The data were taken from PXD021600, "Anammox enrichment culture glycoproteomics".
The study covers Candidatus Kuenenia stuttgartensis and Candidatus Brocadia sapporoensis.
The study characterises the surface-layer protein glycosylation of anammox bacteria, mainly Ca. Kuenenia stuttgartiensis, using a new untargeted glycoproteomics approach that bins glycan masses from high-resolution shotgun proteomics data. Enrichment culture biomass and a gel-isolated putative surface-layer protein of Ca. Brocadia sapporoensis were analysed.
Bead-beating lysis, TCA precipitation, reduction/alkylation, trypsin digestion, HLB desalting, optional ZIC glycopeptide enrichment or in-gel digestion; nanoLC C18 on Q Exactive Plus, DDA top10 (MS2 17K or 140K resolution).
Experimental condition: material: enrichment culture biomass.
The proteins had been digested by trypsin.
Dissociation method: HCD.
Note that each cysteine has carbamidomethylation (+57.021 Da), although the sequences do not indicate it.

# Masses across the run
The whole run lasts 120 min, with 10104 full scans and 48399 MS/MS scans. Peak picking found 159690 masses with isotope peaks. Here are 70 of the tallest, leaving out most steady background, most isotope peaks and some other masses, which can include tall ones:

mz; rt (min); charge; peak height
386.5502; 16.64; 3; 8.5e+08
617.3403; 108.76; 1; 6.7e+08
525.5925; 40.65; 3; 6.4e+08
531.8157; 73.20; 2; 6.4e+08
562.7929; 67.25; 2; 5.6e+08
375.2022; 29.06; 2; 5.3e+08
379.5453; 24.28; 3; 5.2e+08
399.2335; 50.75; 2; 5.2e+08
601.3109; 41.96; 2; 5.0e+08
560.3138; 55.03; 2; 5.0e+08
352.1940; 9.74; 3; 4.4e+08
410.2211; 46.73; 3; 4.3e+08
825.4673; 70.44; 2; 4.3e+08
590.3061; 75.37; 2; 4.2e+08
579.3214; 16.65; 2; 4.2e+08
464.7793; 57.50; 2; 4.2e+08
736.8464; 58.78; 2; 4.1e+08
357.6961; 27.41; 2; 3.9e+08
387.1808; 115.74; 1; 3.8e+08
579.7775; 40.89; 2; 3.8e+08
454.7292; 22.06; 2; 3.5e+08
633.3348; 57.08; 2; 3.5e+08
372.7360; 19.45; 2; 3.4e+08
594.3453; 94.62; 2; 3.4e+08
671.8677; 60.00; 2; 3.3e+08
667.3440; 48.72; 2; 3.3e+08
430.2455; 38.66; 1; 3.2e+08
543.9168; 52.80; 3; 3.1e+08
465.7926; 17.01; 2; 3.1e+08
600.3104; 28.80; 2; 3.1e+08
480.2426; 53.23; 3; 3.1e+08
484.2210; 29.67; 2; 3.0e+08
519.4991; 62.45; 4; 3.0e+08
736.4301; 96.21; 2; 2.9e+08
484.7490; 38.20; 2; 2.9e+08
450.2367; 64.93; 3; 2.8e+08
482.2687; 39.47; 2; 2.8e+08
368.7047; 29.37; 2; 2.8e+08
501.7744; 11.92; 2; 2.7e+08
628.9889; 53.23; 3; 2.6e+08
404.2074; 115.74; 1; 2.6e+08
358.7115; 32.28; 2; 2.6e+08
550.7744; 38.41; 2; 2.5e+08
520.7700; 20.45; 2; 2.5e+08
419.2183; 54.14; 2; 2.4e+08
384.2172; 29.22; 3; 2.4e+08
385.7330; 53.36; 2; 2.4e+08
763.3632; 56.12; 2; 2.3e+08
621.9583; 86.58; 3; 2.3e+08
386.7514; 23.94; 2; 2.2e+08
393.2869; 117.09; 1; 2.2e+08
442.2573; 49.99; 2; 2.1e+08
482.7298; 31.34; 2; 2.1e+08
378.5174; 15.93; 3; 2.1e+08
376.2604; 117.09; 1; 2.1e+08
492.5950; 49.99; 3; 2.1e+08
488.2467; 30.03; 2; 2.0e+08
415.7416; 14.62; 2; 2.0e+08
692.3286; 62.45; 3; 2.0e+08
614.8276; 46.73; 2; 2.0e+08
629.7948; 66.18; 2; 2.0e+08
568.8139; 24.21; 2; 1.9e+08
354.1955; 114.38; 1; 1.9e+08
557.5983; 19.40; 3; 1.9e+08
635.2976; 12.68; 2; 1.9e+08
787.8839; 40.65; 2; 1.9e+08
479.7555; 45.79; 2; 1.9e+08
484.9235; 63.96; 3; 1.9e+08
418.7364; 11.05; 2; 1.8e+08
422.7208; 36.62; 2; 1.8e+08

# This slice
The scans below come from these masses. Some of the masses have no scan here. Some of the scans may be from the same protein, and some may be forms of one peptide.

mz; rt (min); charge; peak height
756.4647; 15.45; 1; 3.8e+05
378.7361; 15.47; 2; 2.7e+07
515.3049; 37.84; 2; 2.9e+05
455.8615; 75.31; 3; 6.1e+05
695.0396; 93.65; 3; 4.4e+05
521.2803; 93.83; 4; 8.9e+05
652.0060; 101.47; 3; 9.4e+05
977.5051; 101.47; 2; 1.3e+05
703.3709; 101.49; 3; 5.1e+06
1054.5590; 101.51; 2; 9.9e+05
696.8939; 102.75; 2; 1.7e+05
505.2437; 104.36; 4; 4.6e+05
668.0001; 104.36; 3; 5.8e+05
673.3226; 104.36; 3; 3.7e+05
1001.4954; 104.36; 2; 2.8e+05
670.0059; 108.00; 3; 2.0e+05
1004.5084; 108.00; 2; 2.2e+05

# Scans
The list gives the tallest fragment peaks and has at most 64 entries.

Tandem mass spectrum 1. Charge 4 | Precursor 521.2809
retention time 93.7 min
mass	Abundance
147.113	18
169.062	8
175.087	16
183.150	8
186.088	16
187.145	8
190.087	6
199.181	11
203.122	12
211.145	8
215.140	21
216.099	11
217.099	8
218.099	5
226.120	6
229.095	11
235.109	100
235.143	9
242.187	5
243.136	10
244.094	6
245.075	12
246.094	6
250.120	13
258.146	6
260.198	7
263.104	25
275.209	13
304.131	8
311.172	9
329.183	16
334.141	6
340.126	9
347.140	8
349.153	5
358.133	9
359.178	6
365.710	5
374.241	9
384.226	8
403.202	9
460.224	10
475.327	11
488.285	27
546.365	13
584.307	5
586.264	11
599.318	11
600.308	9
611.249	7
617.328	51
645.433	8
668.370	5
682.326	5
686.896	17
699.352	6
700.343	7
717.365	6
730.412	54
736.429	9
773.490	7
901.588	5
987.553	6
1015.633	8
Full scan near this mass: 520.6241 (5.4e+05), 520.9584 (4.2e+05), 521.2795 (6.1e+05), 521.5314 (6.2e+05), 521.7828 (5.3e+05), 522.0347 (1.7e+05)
Fragment assignments:
mz,ion
147.113,y1
235.109,a2
258.146,int. VAS
263.104,b2
275.209,y2
334.141,b3
349.153,int. ANY
475.327,y4
546.365,y5
611.249,b5
645.433,y6
686.896,y12++
736.429,y13++
773.490,y7
901.588,y8
1015.633,y9
Rank 1: DFANYVDEINKQVASLKK, probability 0.99
Probably co-isolated: LTNMLSGILENNLK/3 at m/z 520.62, with b2 215.140, y2 260.198, b3 329.183, y3 374.241, b4 460.224, y4 488.285, y5 617.328, b7 717.365, y6 730.412, y9 987.553

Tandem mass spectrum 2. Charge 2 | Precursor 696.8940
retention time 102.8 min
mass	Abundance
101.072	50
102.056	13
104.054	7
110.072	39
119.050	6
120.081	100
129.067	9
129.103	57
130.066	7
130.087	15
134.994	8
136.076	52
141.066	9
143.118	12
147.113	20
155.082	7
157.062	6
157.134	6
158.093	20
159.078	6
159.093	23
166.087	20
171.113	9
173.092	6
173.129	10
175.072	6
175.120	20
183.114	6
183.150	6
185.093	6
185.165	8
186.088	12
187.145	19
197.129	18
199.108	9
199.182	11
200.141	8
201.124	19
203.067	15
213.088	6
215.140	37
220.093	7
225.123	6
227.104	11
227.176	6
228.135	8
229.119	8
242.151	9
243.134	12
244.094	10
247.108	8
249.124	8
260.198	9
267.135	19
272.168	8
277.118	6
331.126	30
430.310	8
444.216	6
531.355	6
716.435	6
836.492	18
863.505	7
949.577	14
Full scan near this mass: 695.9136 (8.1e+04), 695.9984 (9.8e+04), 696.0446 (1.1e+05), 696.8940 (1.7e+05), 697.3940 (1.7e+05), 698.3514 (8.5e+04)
Fragment assignments:
mz,ion
101.072,Imm-Q
120.081,Imm-F
129.103,y1-H2O
130.087,y1-NH3
147.113,y1
175.072,a2
203.067,b2
260.198,y2
331.126,b3
444.216,b4
531.355,y5
836.492,y8
949.577,y9
Rank 1: SDQLLSAFTGLLK, probability 0.99

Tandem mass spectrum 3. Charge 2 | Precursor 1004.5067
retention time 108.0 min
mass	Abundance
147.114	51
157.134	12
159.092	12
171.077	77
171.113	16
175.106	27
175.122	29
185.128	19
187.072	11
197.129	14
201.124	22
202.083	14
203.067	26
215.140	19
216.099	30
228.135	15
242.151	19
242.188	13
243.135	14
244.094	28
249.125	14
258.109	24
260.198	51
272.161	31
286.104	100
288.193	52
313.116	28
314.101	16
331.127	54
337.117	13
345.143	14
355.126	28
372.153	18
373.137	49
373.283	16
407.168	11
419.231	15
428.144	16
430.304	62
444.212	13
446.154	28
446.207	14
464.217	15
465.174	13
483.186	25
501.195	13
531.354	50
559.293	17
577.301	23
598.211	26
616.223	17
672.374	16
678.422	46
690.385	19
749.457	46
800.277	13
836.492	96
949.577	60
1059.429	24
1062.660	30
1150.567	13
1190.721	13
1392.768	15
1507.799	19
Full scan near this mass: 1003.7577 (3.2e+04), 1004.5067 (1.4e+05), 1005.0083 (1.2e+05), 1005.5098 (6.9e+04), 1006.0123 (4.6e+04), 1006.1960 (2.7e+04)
Compared with scan 2, this peptide measures about 615.23 Da heavier. Recurring here: scan 2's y1, y2, y5, y8 and y9. Moved by the same mass: scan 2's b4 to 1059.429 (b10 here).
Fragment assignments:
mz,ion
147.114,y1
171.077,b2
171.113,int. GL
187.072,int. AD
201.124,int. LS
203.067,int. DS
216.099,int. SQ
242.151,int. QL
242.188,y2-H2O
244.094,int. QD
249.125,int. FT
258.109,a3
260.198,y2
272.161,int. LSA
286.104,b3
313.116,int. DSQ-H2O
331.127,int. DSQ
345.143,a4
355.126,b4-H2O
373.137,b4
373.283,y3
419.231,int. LSAF
430.304,y4
444.212,int. SDQL
446.154,int. DSQD
483.186,b5-H2O
501.195,b5
531.354,y5
598.211,b6-H2O
616.223,b6
678.422,y6
749.457,y7
800.277,b8-H2O
836.492,y8
949.577,y9
1059.429,b10
1062.660,y10
1190.721,y11
1392.768,y13
1507.799,y14
Rank 1: (fo)-AADSQDSDQLLSAFTGLLK, probability 0.90

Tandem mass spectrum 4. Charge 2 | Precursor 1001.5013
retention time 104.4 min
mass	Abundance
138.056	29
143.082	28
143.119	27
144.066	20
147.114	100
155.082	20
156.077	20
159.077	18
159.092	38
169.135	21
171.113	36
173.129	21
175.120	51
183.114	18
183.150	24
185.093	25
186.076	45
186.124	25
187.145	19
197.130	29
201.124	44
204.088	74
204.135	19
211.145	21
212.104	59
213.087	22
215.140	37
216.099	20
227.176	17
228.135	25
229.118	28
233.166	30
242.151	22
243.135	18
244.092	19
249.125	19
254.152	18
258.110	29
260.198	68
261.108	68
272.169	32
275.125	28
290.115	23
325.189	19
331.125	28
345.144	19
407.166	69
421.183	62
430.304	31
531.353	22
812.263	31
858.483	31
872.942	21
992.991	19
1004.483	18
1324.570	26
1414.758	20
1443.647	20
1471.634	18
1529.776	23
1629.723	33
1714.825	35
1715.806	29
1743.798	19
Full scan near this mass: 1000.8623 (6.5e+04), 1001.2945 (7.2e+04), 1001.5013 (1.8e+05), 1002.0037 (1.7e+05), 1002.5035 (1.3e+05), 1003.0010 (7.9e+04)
Fragment assignments: no ion series assigned
Rank 1: no confident match

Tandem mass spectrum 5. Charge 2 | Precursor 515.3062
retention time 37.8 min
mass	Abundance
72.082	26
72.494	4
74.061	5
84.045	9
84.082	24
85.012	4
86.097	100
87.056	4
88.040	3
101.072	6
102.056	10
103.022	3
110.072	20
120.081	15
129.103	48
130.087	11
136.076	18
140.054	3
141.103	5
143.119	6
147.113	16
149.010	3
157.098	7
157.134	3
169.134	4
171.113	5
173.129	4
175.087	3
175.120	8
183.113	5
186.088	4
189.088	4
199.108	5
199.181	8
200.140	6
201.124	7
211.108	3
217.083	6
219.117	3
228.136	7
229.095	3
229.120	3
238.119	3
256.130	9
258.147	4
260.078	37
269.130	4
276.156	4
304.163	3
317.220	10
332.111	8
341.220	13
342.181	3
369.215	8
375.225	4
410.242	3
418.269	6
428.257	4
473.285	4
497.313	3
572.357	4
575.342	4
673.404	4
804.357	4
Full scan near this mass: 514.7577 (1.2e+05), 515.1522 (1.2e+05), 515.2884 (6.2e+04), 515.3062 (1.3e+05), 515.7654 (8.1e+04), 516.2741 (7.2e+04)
Fragment assignments:
mz,ion
72.082,Imm-V
84.045,Imm-E-H2O
84.082,Imm-K-NH3
86.097,Imm-L/I
87.056,Imm-N
102.056,Imm-E
129.103,y1-H2O
130.087,y1-NH3
147.113,y1
200.140,a2
211.108,b2-NH3
228.136,b2
258.147,y2-H2O
276.156,y2
342.181,b3
375.225,y3
575.342,y5
Rank 1: INNISLVEK, probability 0.80

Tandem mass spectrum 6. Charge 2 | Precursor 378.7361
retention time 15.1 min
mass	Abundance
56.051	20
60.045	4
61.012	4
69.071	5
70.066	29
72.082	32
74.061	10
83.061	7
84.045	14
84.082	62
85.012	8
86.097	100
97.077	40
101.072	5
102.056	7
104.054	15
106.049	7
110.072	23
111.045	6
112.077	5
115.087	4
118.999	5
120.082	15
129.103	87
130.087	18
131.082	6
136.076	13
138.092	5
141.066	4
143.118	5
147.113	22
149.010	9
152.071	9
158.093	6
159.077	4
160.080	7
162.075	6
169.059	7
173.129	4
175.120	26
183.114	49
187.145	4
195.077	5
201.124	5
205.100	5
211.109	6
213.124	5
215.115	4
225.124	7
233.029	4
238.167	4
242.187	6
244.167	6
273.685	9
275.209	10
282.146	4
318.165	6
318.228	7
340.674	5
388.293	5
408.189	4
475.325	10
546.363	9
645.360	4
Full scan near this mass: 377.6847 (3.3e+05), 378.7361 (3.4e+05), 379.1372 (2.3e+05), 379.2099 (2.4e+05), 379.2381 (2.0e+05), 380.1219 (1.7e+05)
Relative to scan 1, the neutral mass is about 1325.64 Da lighter. Shared peaks include scan 1's y1, y2, y4 and y5.
Fragment assignments:
mz,ion
60.045,Imm-S
72.082,Imm-V
84.045,a1
84.082,Imm-K-NH3
86.097,Imm-L/I
101.072,Imm-Q
129.103,y1-H2O
130.087,y1-NH3
147.113,y1
183.114,a2
211.109,b2
238.167,y4++
273.685,y5++
275.209,y2
282.146,b3
388.293,y3
475.325,y4
546.363,y5
Rank 1: (pyro)-QVASLKK, probability 0.70

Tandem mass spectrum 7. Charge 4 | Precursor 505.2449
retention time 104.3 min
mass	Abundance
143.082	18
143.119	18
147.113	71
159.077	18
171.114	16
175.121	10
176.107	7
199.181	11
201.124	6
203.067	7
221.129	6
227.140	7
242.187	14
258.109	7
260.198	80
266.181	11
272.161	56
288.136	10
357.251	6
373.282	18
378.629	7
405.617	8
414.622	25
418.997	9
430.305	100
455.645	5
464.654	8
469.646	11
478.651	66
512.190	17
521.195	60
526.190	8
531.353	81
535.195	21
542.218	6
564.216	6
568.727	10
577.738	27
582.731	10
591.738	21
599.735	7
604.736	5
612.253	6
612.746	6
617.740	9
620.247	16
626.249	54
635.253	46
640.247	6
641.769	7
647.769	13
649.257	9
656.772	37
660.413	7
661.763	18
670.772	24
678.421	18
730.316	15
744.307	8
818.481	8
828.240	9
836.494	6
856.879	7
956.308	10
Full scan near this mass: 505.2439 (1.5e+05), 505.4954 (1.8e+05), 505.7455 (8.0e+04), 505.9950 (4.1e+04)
Relative to scan 3, the neutral mass is about 9.95 Da heavier. The peaks in common include scan 3's y1, y2, y3, y4, y5, y6 and y8.
Fragment assignments:
mz,ion
143.082,b2
147.113,y1
242.187,y2-H2O
258.109,b3
260.198,y2
266.181,y5++
272.161,int. LSA
373.282,y3
430.305,y4
531.353,y5
660.413,y6-H2O
678.421,y6
818.481,y8-H2O
828.240,b8
836.494,y8
956.308,b9
Rank 1: AADSQDSDQLLSAFTGLLK with a potassium ion in place of a proton (+37.956 Da); the site is not settled, probability 0.90

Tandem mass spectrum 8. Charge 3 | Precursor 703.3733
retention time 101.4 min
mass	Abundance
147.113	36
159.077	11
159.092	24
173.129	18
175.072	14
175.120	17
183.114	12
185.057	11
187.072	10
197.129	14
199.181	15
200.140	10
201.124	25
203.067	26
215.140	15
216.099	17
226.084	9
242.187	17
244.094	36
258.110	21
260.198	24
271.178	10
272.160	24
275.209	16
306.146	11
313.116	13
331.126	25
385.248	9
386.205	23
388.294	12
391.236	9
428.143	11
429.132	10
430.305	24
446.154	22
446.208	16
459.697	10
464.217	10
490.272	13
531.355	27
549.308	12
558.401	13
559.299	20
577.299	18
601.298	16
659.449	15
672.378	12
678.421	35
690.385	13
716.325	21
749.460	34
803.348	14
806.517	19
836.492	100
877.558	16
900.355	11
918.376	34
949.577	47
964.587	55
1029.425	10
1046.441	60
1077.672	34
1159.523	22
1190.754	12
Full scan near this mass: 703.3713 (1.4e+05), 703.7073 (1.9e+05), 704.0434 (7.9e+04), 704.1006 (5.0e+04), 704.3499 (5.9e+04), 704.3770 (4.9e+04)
Compared with scan 2, this peptide measures about 715.32 Da heavier. Shared peaks include that scan's y1, y2, y5, y8 and y9. Shifted by that mass: scan 2's b2 to 918.376 (b9 here), b3 to 1046.441 (b10 here), b4 to 1159.523 (b11 here).
Fragment assignments:
mz,ion
147.113,y1
159.077,int. SA
173.129,int. LS-CO
175.072,int. DS-CO
183.114,b2-NH3
185.057,int. DS-H2O
187.072,int. AD
200.140,b2
201.124,int. LS
203.067,int. DS
216.099,int. SQ
242.187,y2-H2O
244.094,int. QD
258.110,int. AAD
260.198,y2
271.178,b3
272.160,int. LSA
306.146,int. SAF
313.116,int. DSQ-H2O
331.126,int. DSQ
385.248,int. LLSA
386.205,b4
430.305,y4
446.154,int. DSQD
459.697,b9++
531.355,y5
601.298,b6
678.421,y6
716.325,b7
749.460,y7
836.492,y8
918.376,b9
949.577,y9
1029.425,b10-NH3
1046.441,b10
1159.523,b11
Rank 1: KAADSQDSDQLLSAFTGLLK, probability 0.99

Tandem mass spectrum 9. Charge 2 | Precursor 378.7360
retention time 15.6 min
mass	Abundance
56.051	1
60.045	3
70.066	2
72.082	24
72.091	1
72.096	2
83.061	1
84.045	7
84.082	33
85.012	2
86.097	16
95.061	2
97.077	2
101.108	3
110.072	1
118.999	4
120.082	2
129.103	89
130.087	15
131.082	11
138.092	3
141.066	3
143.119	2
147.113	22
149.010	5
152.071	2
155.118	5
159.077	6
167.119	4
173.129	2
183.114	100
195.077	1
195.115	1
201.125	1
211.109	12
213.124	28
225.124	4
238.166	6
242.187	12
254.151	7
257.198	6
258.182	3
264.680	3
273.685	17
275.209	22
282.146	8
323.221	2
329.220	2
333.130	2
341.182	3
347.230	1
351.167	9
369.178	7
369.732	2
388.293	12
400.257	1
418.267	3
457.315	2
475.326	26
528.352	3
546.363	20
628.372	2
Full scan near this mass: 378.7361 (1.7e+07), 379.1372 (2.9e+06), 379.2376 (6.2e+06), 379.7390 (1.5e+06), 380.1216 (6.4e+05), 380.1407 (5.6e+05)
Against scan 1, the neutral mass is about 1325.64 Da lighter. The peaks in common include scan 1's y1, y2, y4 and y5.
Fragment assignments:
mz,ion
60.045,Imm-S
72.082,Imm-V
84.045,a1
84.082,Imm-K-NH3
86.097,Imm-L/I
101.108,Imm-K
129.103,y1-H2O
130.087,y1-NH3
131.082,int. AS-CO
141.066,int. AS-H2O
147.113,y1
159.077,int. AS
173.129,int. SL-CO
183.114,a2
201.125,int. SL
211.109,b2
238.166,y4++
242.187,int. LK
254.151,a3
257.198,y2-H2O
258.182,y2-NH3
264.680,y5-H2O++
273.685,y5++
275.209,y2
282.146,b3
323.221,y6++
329.220,int. SLK
341.182,a4
351.167,b4-H2O
369.178,b4
369.732,precursor-H2O++
388.293,y3
400.257,int. ASLK
457.315,y4-H2O
475.326,y4
528.352,y5-H2O
546.363,y5
Rank 1: (pyro)-QVASLKK, probability 0.95

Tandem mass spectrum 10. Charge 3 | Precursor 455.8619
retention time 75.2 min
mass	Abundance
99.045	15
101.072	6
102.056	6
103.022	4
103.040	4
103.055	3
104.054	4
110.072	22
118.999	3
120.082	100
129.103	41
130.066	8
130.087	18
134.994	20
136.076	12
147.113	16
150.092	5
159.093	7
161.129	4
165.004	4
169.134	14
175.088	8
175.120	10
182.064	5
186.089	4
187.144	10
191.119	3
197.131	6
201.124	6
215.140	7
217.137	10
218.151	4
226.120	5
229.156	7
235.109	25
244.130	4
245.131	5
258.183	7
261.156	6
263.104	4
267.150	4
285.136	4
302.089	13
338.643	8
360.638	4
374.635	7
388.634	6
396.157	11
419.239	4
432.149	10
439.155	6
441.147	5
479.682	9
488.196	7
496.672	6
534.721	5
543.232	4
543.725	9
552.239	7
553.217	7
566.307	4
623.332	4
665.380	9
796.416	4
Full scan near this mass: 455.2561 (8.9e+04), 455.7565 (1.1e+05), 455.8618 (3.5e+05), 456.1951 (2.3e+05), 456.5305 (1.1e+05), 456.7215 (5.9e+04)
Fragment assignments: no ion series assigned
Rank 1: no reliable match

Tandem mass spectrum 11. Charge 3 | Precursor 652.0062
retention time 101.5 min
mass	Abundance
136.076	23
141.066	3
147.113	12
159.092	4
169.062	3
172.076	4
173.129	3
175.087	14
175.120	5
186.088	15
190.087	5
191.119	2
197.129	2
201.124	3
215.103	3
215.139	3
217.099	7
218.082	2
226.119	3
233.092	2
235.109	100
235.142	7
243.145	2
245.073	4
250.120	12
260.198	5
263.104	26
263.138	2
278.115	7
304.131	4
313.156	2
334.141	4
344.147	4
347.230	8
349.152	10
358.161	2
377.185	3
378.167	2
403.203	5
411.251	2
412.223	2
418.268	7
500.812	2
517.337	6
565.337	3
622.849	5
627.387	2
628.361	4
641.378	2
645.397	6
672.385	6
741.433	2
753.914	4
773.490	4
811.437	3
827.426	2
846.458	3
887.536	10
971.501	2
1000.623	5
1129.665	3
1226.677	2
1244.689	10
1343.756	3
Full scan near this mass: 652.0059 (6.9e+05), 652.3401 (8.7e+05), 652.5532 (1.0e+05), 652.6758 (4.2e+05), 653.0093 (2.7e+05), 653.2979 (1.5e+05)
Against scan 1, this peptide measures about 128.10 Da lighter. The peaks in common include that scan's b2, b3 and y1. Shifted by that mass: that scan's y4 to 347.230 (y3 here), y5 to 418.268 (y4 here), y6 to 517.337 (y5 here), y7 to 645.397 (y6 here), y8 to 773.490 (y7 here).
Fragment assignments:
mz,ion
136.076,Imm-Y
147.113,y1
186.088,int. AN
201.124,y4-NH3++
215.103,int. VD
235.109,a2
243.145,int. NK
250.120,int. NY-CO
260.198,y2
263.104,b2
263.138,int. YV
278.115,int. NY
334.141,b3
344.147,int. VDE
347.230,y3
349.152,int. ANY
358.161,int. DEI
377.185,int. NYV
378.167,int. YVD
418.268,y4
500.812,y9++
517.337,y5
565.337,y10++
622.849,y11++
627.387,y6-H2O
645.397,y6
672.385,y12++
753.914,y13++
773.490,y7
846.458,y15++
887.536,y8
1000.623,y9
1129.665,y10
1226.677,y11-H2O
1244.689,y11
1343.756,y12
Rank 1: DFANYVDEINKQVASLK, probability 0.99

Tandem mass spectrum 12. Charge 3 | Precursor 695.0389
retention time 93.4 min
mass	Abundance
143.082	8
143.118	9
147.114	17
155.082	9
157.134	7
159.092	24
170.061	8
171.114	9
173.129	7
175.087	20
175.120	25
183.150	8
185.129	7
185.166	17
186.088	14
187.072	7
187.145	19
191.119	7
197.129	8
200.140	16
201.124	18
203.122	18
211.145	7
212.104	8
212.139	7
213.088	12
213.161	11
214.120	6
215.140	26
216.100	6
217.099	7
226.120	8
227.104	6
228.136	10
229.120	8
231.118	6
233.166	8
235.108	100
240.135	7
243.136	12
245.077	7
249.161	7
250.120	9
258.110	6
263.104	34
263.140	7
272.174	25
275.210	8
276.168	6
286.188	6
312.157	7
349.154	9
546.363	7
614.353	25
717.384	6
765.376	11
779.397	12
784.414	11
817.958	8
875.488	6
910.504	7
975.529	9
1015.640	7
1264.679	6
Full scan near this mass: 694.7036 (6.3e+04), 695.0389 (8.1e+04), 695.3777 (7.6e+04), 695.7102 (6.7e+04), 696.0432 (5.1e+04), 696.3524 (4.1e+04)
Fragment assignments:
mz,ion
147.114,y1
235.108,a2
263.104,b2
275.210,y2
349.154,int. ANY
546.363,y5
817.958,y14++
910.504,y16++
975.529,y17-NH3++
1015.640,y9
Rank 1: DFANYVDEINKQVASLKK at M+1, probability 0.80

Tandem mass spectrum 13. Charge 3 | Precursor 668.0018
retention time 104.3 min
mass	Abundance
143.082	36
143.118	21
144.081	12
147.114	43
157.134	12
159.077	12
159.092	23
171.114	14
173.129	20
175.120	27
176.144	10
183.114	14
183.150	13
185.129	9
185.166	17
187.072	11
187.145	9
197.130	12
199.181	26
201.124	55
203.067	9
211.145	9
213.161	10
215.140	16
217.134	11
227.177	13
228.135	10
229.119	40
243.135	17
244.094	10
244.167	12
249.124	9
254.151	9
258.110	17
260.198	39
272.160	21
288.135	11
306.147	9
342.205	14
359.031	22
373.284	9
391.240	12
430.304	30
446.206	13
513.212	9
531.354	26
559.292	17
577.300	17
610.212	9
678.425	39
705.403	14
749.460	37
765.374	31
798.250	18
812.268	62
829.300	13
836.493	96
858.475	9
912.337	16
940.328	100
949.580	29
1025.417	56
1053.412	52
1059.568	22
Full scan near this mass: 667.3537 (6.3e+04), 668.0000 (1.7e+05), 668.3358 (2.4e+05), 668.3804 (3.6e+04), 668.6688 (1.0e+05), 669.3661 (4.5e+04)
Compared with scan 3, this peptide measures about 6.02 Da lighter. The peaks in common include that scan's y2, y3, y4, y5, y6, y7, y8 and y9. Shifted by that mass: scan 3's b6 to 610.212, b10 to 1053.412.
Fragment assignments:
mz,ion
143.082,b2
143.118,int. GL-CO
147.114,y1
159.077,int. SA
171.114,int. GL
173.129,int. LS-CO
183.114,int. LS-H2O
187.072,int. AD
187.145,y3++
199.181,int. LL-CO
201.124,int. LS
203.067,int. DS
227.177,int. LL
244.094,int. DQ
249.124,int. FT
254.151,int. LSA-H2O
258.110,b3
260.198,y2
272.160,int. LSA
288.135,int. SAF-H2O
306.147,int. SAF
373.284,y3
430.304,y4
531.354,y5
610.212,b6
678.425,y6
749.460,y7
812.268,b8
836.493,y8
912.337,a9
940.328,b9
949.580,y9
1025.417,a10
1053.412,b10
Rank 1: AADSQDSDQLLSAFTGLLK with a sodium ion in place of a proton (+21.982 Da) (unlocalised), probability 0.90

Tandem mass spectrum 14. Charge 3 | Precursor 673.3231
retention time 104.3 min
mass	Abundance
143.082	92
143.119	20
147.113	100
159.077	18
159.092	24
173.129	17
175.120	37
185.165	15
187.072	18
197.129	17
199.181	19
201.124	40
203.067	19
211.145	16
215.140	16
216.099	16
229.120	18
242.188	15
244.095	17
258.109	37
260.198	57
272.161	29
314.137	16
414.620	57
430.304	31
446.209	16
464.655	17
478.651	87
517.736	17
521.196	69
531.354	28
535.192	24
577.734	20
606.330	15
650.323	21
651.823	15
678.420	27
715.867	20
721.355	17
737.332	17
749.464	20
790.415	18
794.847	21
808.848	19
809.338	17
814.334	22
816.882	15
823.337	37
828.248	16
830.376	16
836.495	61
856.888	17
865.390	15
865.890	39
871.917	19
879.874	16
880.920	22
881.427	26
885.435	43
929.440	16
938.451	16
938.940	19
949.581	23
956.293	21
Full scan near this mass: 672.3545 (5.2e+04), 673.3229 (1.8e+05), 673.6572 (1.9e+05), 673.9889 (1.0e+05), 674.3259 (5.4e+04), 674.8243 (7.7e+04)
The same neutral mass as scan 7, in a different charge state and at about the same time. A modification may sit on another residue here, which would move the fragments between the two sites. The peaks in common include scan 7's b8, b9, y1, y2, y4, y5, y6 and y8.
Fragment assignments:
mz,ion
143.082,b2
147.113,y1
242.188,y2-H2O
258.109,b3
260.198,y2
272.161,int. LSA
430.304,y4
531.354,y5
678.420,y6
715.867,y13++
749.464,y7
828.248,b8
836.495,y8
871.917,y16-H2O++
880.920,y16++
881.427,y16++ isotope
929.440,y17-H2O++
938.451,y17++
949.581,y9
956.293,b9
Rank 1: AADSQDSDQLLSAFTGLLK + a potassium ion in place of a proton (+37.956 Da) (site open), probability 0.90

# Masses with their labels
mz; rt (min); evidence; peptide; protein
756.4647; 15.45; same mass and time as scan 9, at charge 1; (pyro)-QVASLKK; Cytochrome c (Q1Q4Z1)
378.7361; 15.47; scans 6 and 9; (pyro)-QVASLKK; Cytochrome c (Q1Q4Z1)
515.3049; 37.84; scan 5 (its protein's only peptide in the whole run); INNISLVEK (uncertain); Putative transposase (Q1Q1T9), if the peptide is right (rests on one peptide)
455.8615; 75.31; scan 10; unknown; -
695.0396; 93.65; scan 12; DFANYVDEINKQVASLKK at M+1 (uncertain); Cytochrome c (Q1Q4Z1), if the peptide is right
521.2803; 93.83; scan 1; DFANYVDEINKQVASLKK; Cytochrome c (Q1Q4Z1)
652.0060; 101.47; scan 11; DFANYVDEINKQVASLK; Cytochrome c (Q1Q4Z1)
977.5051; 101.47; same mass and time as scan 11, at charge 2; DFANYVDEINKQVASLK; Cytochrome c (Q1Q4Z1)
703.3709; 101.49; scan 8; KAADSQDSDQLLSAFTGLLK; Cytochrome c (Q1Q4Z1)
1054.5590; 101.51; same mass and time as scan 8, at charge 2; KAADSQDSDQLLSAFTGLLK; Cytochrome c (Q1Q4Z1)
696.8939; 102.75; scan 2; SDQLLSAFTGLLK; Cytochrome c (Q1Q4Z1)
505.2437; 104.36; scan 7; AADSQDSDQLLSAFTGLLK with a potassium ion in place of a proton (+37.956 Da) (unlocalised); Cytochrome c (Q1Q4Z1)
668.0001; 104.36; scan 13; AADSQDSDQLLSAFTGLLK + a sodium ion in place of a proton (+21.982 Da) (site open); Cytochrome c (Q1Q4Z1)
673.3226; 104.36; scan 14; AADSQDSDQLLSAFTGLLK and a potassium ion in place of a proton (+37.956 Da), position not fixed by the fragments; Cytochrome c (Q1Q4Z1)
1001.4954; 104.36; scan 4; unknown; -
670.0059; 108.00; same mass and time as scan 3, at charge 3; (fo)-AADSQDSDQLLSAFTGLLK; Cytochrome c (Q1Q4Z1)
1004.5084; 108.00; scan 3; (fo)-AADSQDSDQLLSAFTGLLK; Cytochrome c (Q1Q4Z1)

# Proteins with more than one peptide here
- Scans 1, 2, 3, 7, 8, 9, 11, 13 and 14: 6 peptides of Cytochrome c (kuste4313, Q1Q4Z1, Kuenenia stuttgartiensis). These scans cover residues 133-169 of its 181 residues. Scans 6 and 12 may belong here too.